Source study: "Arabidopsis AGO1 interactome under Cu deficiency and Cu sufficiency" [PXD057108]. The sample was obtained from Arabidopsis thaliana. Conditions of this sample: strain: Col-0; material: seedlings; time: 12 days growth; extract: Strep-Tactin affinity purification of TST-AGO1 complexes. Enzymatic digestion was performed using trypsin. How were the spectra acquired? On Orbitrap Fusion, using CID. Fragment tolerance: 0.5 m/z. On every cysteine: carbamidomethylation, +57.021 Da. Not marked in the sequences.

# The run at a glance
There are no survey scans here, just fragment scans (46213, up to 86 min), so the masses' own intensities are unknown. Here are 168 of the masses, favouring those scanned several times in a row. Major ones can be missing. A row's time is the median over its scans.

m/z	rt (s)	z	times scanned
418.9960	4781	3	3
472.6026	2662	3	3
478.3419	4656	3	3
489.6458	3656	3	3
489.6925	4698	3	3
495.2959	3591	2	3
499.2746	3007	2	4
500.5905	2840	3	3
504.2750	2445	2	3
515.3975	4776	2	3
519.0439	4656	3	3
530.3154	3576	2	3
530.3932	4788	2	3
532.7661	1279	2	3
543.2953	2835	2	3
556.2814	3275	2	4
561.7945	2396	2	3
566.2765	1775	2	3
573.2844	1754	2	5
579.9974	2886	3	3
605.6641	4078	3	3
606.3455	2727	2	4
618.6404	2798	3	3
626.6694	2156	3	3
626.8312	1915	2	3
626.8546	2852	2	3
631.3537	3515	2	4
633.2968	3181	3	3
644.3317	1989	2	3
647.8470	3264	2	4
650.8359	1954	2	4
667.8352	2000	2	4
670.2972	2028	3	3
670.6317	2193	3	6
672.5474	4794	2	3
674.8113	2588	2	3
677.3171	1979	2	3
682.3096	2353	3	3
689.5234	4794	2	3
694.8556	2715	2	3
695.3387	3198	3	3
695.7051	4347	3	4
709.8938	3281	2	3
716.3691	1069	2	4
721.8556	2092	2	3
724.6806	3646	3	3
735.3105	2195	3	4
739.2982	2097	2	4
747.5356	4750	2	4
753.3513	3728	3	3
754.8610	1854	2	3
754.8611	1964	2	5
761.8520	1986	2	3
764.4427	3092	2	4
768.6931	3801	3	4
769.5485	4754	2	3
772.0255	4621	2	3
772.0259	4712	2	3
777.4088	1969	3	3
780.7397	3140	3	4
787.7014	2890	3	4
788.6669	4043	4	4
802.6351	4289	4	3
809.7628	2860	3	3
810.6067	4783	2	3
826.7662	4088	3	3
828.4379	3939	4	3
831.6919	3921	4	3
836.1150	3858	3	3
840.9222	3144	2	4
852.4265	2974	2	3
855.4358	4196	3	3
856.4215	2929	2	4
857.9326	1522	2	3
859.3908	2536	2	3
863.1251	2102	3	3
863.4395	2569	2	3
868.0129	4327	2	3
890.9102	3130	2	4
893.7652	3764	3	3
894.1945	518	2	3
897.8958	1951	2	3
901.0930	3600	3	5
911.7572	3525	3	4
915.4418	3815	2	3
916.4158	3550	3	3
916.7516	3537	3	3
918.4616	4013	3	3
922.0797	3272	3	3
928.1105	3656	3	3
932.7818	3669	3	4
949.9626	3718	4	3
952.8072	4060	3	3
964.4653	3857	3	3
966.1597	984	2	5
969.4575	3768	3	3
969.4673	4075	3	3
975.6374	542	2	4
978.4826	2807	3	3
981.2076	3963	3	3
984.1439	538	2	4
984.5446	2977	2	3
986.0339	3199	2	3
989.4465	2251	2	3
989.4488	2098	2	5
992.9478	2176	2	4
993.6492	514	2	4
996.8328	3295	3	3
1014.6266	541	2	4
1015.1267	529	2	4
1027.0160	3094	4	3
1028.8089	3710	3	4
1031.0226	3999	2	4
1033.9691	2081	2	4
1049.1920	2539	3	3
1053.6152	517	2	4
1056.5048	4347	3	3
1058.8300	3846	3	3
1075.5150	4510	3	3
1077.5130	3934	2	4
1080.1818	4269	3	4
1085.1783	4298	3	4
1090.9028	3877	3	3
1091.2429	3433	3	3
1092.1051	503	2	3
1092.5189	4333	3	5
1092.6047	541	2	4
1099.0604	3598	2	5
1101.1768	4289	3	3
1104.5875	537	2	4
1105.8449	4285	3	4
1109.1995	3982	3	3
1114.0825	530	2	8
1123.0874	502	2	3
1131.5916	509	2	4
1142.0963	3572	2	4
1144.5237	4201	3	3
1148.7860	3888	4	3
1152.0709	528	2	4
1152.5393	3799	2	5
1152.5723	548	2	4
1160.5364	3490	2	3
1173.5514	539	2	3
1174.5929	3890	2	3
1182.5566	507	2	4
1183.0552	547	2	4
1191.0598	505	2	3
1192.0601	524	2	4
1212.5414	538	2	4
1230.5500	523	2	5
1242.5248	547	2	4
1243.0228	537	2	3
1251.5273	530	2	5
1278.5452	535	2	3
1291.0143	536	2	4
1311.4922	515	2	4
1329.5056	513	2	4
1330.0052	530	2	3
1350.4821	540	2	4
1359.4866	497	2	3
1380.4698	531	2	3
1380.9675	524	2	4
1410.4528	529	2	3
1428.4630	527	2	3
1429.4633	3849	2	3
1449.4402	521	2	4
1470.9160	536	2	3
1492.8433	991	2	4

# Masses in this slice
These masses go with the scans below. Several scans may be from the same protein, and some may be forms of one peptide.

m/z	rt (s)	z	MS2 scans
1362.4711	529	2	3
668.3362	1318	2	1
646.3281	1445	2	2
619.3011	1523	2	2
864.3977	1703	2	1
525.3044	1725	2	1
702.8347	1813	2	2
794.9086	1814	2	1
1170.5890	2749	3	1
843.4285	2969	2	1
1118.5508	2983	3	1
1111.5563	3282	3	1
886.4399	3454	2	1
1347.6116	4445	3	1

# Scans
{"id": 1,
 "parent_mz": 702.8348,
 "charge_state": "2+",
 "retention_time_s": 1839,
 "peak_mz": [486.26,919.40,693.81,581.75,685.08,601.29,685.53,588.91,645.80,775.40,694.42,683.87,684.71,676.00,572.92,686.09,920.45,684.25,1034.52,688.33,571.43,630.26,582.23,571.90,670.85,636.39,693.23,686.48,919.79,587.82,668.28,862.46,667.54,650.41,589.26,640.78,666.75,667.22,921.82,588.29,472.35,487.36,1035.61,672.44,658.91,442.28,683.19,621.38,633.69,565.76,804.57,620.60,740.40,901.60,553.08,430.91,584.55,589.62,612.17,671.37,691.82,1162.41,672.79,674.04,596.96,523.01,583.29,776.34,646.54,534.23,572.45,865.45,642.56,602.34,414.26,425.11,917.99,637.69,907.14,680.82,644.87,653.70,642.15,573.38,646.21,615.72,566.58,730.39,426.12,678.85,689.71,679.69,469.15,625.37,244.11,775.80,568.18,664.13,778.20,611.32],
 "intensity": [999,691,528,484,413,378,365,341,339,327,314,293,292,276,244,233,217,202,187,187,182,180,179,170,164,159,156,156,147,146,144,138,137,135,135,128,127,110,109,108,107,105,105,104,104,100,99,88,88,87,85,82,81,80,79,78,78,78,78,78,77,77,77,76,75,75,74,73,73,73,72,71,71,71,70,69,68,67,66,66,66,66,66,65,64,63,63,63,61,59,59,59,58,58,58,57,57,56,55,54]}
Shortlist:
1) LEQDGSSSDPTLR, 0.99
Matched peaks:
| m/z | ion |
|---|---|
| 601.29 | y5 |
| 688.33 | y6 |
| 775.40 | y7 |
| 862.46 | y8 |
| 919.40 | y9 |
| 1034.52 | y10 |
| 581.75 | y11++ |
| 630.26 | b6 |
| 671.37 | y6-NH3 |
| 469.15 | b4-NH3 |
| 612.17 | b6-H2O |
| 486.26 | y4 or b4 |
| 693.81 | p-H2O++ |
| 1035.61 | y10 isotope |

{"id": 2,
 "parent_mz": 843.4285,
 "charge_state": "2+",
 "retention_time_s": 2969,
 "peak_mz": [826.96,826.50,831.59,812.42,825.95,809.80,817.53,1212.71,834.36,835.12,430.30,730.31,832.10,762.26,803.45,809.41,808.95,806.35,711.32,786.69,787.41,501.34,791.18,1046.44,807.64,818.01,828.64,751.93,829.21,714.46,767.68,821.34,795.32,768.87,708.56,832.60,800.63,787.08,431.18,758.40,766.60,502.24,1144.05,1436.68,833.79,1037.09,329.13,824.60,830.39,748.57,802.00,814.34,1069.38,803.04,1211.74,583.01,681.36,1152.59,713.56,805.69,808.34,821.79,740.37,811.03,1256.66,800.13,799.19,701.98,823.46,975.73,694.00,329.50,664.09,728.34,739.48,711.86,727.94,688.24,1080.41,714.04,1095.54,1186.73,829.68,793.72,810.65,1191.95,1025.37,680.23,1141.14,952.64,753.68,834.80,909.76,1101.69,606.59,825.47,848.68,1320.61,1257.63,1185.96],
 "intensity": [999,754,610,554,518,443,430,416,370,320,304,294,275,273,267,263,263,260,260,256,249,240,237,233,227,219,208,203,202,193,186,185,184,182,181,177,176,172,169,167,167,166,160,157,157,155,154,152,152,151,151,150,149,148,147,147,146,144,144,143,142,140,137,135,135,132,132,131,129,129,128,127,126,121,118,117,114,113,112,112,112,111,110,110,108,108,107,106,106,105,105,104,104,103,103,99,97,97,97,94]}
Shortlist:
1) MQTNPCQILVATPGR, 0.90
Matched peaks:
| m/z | ion |
|---|---|
| 329.13 | y3 |
| 430.30 | y4 |
| 501.34 | y5 |
| 713.56 | y7 |
| 826.96 | y8 |
| 1211.74 | y11 |
| 606.59 | y11++ |
| 1256.66 | b11 |
| 1436.68 | b13-H2O |
| 834.36 | p-H2O++ |
| 1257.63 | b11 isotope |

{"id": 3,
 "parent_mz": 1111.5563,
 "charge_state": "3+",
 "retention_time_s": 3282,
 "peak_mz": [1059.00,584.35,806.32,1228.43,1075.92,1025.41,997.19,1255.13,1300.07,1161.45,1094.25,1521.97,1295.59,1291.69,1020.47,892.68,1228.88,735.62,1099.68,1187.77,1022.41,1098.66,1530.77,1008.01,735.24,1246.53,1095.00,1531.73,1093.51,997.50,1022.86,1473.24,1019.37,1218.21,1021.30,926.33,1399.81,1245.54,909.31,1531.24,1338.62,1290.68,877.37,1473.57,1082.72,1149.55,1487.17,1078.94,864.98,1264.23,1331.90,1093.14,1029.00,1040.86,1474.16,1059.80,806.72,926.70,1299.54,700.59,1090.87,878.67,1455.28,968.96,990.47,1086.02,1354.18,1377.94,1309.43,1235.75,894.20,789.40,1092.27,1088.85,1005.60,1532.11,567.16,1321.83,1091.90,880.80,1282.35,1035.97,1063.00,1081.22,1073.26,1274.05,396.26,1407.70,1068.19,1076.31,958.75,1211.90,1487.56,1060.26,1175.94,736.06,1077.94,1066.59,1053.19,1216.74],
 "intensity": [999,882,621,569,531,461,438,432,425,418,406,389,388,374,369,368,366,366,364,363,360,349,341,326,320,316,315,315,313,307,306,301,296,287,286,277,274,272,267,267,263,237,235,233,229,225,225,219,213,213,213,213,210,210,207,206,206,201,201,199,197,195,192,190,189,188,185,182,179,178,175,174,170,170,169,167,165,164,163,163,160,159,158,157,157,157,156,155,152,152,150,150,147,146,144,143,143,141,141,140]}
Shortlist:
1) GMNGSAPVKPLNQSALYGNSALGGGLAAGYQDPR at M+1, 0.80
2) GMN[+0.9840]GSAPVKPLNQSALYGNSALGGGLAAGYQDPR, 0.10
A deamidated peptide is hard to tell from a heavier isotope of the unmodified one.
Matched peaks (top candidate):
| m/z | ion |
|---|---|
| 735.24 | y6 |
| 806.32 | y7 |
| 877.37 | y8 |
| 990.47 | y9 |
| 1161.45 | y12 |
| 1019.37 | y21++ |
| 1245.54 | y25++ |
| 1407.70 | y28++ |
| 1487.17 | y30++ |
| 864.98 | b17++ |
| 1086.02 | b22++ |
| 1228.43 | b26++ |
| 1473.24 | b31++ |
| 1530.77 | b32++ |
| 1149.55 | b12-NH3 |

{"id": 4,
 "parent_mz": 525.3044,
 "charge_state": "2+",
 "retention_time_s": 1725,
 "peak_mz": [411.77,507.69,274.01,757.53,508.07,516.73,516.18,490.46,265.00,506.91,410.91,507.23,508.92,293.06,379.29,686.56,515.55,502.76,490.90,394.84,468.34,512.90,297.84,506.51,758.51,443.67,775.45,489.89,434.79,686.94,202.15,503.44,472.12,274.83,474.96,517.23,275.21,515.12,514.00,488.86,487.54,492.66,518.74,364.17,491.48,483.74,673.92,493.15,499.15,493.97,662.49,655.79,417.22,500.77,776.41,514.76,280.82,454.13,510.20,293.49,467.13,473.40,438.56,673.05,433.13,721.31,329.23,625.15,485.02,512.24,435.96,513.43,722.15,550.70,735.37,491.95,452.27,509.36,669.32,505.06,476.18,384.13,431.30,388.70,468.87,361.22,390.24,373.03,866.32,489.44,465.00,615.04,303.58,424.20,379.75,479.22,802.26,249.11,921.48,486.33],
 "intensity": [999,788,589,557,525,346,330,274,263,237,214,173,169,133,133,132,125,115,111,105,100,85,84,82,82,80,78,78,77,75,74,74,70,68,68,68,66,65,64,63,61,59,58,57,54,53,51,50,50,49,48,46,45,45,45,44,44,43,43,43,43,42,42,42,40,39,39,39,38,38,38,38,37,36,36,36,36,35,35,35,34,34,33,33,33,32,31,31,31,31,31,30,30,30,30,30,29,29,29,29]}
Shortlist:
1) YEAAQVLKK, 0.99
Matched peaks:
| m/z | ion |
|---|---|
| 686.56 | y6 |
| 757.53 | y7 |
| 379.29 | y7++ |
| 293.06 | b2 |
| 364.17 | b3 |
| 662.49 | b6 |
| 775.45 | b7 |
| 417.22 | b4-H2O |
| 265.00 | a2 |
| 516.73 | p-H2O++ |
| 758.51 | y7 isotope |
| 776.41 | b7 isotope |

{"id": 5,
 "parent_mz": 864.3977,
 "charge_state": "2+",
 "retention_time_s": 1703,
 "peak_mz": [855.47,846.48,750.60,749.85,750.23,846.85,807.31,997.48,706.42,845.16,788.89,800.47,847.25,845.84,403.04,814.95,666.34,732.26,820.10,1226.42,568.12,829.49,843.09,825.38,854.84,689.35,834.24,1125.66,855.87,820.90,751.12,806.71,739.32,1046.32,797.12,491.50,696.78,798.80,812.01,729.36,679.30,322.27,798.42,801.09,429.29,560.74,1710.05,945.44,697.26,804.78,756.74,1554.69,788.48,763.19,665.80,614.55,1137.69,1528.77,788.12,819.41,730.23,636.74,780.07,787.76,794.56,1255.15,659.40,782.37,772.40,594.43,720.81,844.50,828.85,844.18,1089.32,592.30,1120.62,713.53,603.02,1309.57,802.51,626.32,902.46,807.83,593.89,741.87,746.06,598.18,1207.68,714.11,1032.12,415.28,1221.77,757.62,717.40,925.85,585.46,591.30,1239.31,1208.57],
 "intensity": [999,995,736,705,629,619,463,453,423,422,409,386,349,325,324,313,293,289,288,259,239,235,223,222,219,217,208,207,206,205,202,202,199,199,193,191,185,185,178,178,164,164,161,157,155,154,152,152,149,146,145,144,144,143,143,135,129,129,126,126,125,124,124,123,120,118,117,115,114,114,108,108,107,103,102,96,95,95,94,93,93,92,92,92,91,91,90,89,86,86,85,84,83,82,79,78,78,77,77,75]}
Shortlist:
1) QATNSTQYQDTSVER, 0.99
Matched peaks:
| m/z | ion |
|---|---|
| 403.04 | y3 |
| 591.30 | y5 |
| 706.42 | y6 |
| 834.24 | y7 |
| 997.48 | y8 |
| 1125.66 | y9 |
| 1226.42 | y10 |
| 1528.77 | y13 |
| 800.47 | y14++ |
| 415.28 | b4 |
| 689.35 | y6-NH3 |
| 585.46 | b6-H2O |
| 855.47 | p-H2O++ |

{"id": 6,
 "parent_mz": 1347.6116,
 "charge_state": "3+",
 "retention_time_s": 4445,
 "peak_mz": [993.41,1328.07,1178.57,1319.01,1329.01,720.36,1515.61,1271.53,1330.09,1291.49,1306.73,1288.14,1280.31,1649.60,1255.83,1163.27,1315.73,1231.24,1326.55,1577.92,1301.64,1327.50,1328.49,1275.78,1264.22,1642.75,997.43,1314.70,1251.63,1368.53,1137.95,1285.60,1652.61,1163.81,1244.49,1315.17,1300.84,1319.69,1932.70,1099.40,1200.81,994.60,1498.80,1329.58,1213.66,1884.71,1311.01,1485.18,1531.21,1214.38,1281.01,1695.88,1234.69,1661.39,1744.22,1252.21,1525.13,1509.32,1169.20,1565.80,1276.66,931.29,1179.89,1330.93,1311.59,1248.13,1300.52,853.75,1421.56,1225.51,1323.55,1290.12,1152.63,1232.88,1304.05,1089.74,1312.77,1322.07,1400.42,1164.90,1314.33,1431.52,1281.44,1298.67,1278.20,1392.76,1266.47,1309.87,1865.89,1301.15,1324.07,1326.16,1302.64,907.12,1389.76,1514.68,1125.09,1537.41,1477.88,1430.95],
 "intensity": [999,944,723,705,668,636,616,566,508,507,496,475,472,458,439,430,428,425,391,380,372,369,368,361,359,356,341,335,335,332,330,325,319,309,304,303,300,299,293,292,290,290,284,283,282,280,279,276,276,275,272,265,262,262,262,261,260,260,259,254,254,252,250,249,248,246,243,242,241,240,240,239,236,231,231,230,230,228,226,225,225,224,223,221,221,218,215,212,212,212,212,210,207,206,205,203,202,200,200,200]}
Shortlist:
1) DMSTGHGVATAMPEQPTNIATTCAPESSSGSLHDLPSER at M+1, 0.60
Matched peaks:
| m/z | ion |
|---|---|
| 1264.22 | y24++ |
| 1328.07 | y25++ |
| 1392.76 | y26++ |
| 1137.95 | y33+++ |
| 1326.16 | b26-H2O++ |
| 1485.18 | b30-H2O++ |

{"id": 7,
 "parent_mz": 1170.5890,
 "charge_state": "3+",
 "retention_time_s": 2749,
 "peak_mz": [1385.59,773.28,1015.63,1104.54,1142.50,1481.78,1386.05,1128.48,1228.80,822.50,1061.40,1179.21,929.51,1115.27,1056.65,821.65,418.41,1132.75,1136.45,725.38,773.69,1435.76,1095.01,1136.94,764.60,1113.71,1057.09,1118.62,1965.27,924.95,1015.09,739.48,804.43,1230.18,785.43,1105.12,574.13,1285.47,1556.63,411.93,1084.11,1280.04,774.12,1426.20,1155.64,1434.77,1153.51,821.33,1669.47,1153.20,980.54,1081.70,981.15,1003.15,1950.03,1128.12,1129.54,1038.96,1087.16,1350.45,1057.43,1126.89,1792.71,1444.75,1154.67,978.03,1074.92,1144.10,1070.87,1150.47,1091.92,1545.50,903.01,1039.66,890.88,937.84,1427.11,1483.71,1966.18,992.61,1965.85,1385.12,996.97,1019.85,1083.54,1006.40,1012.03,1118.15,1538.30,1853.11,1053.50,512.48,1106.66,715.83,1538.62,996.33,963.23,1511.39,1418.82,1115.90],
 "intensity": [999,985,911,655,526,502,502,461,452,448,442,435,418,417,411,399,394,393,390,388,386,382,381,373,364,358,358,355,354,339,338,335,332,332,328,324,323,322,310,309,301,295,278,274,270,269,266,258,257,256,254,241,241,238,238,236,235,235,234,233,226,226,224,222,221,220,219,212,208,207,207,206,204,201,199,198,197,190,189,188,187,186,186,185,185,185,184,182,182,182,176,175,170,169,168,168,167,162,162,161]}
Shortlist:
1) AESLQLVANQTTPKPGSEIPSSQPLDSNSDSRR, 0.90
Matched peaks:
| m/z | ion |
|---|---|
| 418.41 | y3 |
| 821.65 | y7 |
| 574.13 | y10++ |
| 773.69 | y14++ |
| 1015.09 | y19++ |
| 1228.80 | y23++ |
| 1385.59 | y26++ |
| 1434.77 | y27++ |
| 1155.64 | b11 |
| 1481.78 | b14 |
| 1965.27 | b19 |
| 1118.62 | b22++ |

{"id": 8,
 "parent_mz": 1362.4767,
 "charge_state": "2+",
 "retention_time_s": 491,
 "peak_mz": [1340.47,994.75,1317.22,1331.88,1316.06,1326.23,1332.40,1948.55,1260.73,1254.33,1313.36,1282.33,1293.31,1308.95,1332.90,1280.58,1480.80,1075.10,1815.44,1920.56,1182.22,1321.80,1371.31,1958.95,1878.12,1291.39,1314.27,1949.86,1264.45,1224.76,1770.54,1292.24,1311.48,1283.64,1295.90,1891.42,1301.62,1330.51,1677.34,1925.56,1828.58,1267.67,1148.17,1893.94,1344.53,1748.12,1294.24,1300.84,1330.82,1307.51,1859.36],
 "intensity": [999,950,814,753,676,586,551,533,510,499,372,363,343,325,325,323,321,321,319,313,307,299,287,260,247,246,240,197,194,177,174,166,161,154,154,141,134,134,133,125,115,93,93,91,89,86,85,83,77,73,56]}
Shortlist: no reliable match

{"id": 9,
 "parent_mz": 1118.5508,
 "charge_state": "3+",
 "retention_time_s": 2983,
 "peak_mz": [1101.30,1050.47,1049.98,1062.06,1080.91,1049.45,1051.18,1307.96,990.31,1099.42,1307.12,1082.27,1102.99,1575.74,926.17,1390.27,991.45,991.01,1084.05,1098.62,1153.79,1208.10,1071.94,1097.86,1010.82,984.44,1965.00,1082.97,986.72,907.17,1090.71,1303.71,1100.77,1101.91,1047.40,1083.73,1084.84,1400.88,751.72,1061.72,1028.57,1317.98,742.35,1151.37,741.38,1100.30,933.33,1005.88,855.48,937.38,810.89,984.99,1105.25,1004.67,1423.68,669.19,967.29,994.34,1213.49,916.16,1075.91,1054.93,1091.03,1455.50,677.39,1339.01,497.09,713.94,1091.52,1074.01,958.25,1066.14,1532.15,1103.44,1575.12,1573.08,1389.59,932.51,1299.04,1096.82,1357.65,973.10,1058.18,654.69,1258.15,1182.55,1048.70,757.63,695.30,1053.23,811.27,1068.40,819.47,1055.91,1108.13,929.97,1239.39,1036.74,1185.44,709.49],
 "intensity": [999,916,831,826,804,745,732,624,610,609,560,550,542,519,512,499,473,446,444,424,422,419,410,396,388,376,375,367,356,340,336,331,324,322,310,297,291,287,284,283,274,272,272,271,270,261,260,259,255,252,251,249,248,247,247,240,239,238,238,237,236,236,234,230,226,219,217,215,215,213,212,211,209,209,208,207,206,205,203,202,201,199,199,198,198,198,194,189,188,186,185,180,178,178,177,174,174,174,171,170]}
Against scan 7, this peptide measures about 156.11 Da lighter. Shared peaks include scan 7's b19. Shifted by that mass, divided by the ion's charge: that scan's y14++ to 695.30 (y13++ here), y19++ to 937.38 (y18++ here), y26++ to 1307.12 (y25++ here).
Shortlist:
1) AESLQLVANQTTPKPGSEIPSSQPLDSNSDSR, 0.90
Matched peaks:
| m/z | ion |
|---|---|
| 990.31 | y9 |
| 1389.59 | y13 |
| 695.30 | y13++ |
| 937.38 | y18++ |
| 1049.98 | y20++ |
| 1307.12 | y25++ |
| 741.38 | b7 |
| 1965.00 | b19 |
| 1182.55 | b23++ |
| 1066.14 | b21-H2O++ |

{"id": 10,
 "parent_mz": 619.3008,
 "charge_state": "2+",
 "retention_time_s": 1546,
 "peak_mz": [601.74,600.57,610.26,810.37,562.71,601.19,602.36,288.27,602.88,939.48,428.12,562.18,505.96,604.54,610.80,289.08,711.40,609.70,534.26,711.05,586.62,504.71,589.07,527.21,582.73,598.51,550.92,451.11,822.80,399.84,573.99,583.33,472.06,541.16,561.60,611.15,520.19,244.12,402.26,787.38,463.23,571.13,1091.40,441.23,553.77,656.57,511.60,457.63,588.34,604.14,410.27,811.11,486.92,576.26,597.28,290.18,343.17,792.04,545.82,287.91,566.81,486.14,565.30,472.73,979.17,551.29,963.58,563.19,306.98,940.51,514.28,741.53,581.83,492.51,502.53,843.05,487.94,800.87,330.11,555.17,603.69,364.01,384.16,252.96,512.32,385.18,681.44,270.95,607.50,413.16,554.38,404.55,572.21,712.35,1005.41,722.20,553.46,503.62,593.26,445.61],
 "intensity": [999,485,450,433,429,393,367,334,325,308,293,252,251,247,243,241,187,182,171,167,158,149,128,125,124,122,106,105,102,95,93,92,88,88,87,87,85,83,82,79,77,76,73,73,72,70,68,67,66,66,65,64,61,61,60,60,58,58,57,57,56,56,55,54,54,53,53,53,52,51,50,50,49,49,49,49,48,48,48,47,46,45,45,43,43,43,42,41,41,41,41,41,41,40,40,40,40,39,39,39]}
Shortlist:
1) LGKEVEMSGCK, 0.99
Matched peaks:
| m/z | ion |
|---|---|
| 451.11 | y4 |
| 711.40 | y6 |
| 810.37 | y7 |
| 939.48 | y8 |
| 534.26 | y9++ |
| 562.71 | y10++ |
| 428.12 | b4 |
| 527.21 | b5 |
| 787.38 | b7 |
| 1091.40 | b10 |
| 410.27 | b4-H2O |
| 610.26 | p-H2O++ |
| 712.35 | y6 isotope |
| 940.51 | y8 isotope |

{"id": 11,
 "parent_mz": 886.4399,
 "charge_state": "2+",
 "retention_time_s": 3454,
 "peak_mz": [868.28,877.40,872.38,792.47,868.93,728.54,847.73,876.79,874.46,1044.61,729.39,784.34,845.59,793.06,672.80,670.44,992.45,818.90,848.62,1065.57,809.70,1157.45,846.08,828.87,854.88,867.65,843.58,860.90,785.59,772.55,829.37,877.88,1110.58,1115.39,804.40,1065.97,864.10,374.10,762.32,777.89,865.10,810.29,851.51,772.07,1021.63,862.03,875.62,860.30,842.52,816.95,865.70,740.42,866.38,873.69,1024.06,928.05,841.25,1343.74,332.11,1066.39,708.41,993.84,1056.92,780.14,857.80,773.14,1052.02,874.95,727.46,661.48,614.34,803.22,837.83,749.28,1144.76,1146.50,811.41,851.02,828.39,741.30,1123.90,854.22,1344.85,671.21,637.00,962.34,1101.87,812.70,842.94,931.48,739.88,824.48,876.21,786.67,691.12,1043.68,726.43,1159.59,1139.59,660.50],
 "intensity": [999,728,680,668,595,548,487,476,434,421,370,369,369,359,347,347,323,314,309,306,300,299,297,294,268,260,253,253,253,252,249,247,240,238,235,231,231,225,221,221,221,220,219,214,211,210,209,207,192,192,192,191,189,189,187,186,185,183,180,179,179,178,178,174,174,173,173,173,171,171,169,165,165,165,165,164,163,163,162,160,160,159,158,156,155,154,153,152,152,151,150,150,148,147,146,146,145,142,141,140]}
Shortlist: unassigned

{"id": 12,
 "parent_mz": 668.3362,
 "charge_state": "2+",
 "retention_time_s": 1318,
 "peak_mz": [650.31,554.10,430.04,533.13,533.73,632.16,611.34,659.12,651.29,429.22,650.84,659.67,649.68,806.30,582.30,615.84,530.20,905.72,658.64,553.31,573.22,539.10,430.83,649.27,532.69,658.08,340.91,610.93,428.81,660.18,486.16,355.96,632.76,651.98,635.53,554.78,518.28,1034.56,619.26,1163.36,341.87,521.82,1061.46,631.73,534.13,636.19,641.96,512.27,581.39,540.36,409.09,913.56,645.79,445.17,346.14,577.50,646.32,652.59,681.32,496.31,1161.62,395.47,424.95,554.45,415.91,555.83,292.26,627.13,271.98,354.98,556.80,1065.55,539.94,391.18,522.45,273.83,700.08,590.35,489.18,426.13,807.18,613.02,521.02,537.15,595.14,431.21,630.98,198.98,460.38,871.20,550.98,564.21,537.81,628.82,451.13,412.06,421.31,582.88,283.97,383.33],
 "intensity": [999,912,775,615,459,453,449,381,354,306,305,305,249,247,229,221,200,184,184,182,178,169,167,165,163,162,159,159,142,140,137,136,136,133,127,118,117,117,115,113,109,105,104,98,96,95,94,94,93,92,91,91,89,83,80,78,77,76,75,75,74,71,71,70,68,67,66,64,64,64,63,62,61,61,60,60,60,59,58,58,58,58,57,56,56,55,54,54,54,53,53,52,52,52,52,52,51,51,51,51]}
Shortlist:
1) ATEEVSSEEVKK, 0.99
Matched peaks:
| m/z | ion |
|---|---|
| 632.16 | y5 |
| 806.30 | y7 |
| 1034.56 | y9 |
| 1163.36 | y10 |
| 582.30 | y10++ |
| 632.76 | y11++ |
| 530.20 | b5 |
| 1061.46 | b10 |
| 486.16 | y4-NH3 |
| 283.97 | b3-H2O |
| 512.27 | b5-H2O |
| 659.12 | p-H2O++ |
| 807.18 | y7 isotope |

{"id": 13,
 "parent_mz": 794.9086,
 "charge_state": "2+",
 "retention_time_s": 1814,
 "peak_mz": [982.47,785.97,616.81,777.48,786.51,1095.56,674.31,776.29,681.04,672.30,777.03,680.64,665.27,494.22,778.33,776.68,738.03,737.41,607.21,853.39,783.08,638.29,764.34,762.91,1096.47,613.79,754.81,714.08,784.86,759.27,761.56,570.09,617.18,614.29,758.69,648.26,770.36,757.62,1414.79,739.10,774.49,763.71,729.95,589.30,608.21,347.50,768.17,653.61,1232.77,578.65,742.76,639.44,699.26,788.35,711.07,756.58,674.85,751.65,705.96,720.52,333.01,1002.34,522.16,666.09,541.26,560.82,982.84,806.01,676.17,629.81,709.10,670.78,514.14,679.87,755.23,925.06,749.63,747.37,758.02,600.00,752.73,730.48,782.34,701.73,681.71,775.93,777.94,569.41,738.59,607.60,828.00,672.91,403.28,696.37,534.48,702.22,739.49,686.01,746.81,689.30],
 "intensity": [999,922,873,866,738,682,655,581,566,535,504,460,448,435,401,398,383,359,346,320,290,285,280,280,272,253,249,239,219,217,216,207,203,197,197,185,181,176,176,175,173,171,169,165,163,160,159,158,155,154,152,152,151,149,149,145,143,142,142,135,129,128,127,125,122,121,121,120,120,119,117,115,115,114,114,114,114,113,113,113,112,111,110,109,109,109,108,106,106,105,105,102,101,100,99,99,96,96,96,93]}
Shortlist:
1) LKDHIENTSGFATR, 0.99
Matched peaks:
| m/z | ion |
|---|---|
| 638.29 | y6 |
| 853.39 | y8 |
| 982.47 | y9 |
| 1095.56 | y10 |
| 616.81 | y11++ |
| 674.31 | y12++ |
| 607.21 | b5 |
| 589.30 | b5-H2O |
| 494.22 | y4 or b4 |
| 785.97 | p-H2O++ |
| 639.44 | y6 isotope |
| 1096.47 | y10 isotope |

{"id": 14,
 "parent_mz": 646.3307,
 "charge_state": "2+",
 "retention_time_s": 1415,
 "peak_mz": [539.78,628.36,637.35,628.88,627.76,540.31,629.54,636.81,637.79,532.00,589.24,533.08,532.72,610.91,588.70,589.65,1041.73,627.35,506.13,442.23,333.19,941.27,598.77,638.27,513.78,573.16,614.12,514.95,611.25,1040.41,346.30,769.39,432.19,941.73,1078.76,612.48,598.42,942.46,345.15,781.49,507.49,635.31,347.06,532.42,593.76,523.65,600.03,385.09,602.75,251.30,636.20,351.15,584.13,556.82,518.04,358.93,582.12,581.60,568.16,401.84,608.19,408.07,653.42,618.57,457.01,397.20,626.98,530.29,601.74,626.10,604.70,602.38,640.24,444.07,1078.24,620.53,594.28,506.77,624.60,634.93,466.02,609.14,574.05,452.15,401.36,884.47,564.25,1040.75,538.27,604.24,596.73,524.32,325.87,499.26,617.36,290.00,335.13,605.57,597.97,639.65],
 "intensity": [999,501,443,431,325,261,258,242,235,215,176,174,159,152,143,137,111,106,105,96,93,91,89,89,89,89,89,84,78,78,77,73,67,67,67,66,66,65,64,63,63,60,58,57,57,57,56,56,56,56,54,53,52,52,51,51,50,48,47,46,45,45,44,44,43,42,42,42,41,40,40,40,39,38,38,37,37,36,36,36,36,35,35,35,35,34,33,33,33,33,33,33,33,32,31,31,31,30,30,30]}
Shortlist:
1) NVHGDQQAGPLR, 0.99
Matched peaks:
| m/z | ion |
|---|---|
| 442.23 | y4 |
| 769.39 | y7 |
| 884.47 | y8 |
| 941.27 | y9 |
| 539.78 | y10++ |
| 589.24 | y11++ |
| 351.15 | b3 |
| 408.07 | b4 |
| 333.19 | b3-H2O |
| 506.13 | b5-NH3 |
| 637.35 | p-H2O++ |

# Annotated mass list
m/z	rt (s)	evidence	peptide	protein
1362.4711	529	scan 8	unknown	-
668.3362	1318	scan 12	ATEEVSSEEVKK	ECT4
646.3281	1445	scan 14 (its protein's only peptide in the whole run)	NVHGDQQAGPLR	HULK2 (rests on one peptide)
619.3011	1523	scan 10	LGKEVEMSGCK	ACLA-1 (or a close relative)
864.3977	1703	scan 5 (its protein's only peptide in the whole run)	QATNSTQYQDTSVER	hypothetical protein (A0A7G2F231) (rests on one peptide)
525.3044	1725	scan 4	YEAAQVLKK	Endonuclease or glycosyl hydrolase (A0A654FJZ8)
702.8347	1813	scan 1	LEQDGSSSDPTLR	Ubiquitin-like domain-containing protein (Q9FH07)
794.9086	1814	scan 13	LKDHIENTSGFATR	RH26
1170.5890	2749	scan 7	AESLQLVANQTTPKPGSEIPSSQPLDSNSDSRR	Endonuclease or glycosyl hydrolase (A0A654FJZ8)
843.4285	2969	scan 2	MQTNPCQILVATPGR	RH26 (or a close relative)
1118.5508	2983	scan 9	AESLQLVANQTTPKPGSEIPSSQPLDSNSDSR	Endonuclease or glycosyl hydrolase (A0A654FJZ8)
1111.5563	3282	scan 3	GMNGSAPVKPLNQSALYGNSALGGGLAAGYQDPR at M+1 (uncertain)	ECT4
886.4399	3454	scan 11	unknown	-
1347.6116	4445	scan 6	DMSTGHGVATAMPEQPTNIATTCAPESSSGSLHDLPSER at M+1 (uncertain)	Ubiquitin-like domain-containing protein (Q9FH07), if the peptide is right

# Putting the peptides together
- Scans 2 and 13: 2 peptides of DEAD-box ATP-dependent RNA helicase 26 (RH26, Q9FNM7). These scans cover residues 506-534 of its 850 residues. 1 of the peptides could also come from a close relative.
- Scans 3 and 12: 2 peptides of YTH domain-containing protein ECT4 (ECT4, A0A1P8AS03). These scans cover residues 187-220 and 369-380 of its 605 residues.
- Scans 4, 7 and 9: 3 peptides of Endonuclease or glycosyl hydrolase (AN1_LOCUS16600, A0A654FJZ8). These scans cover residues 183-215 and 606-614 of its 673 residues.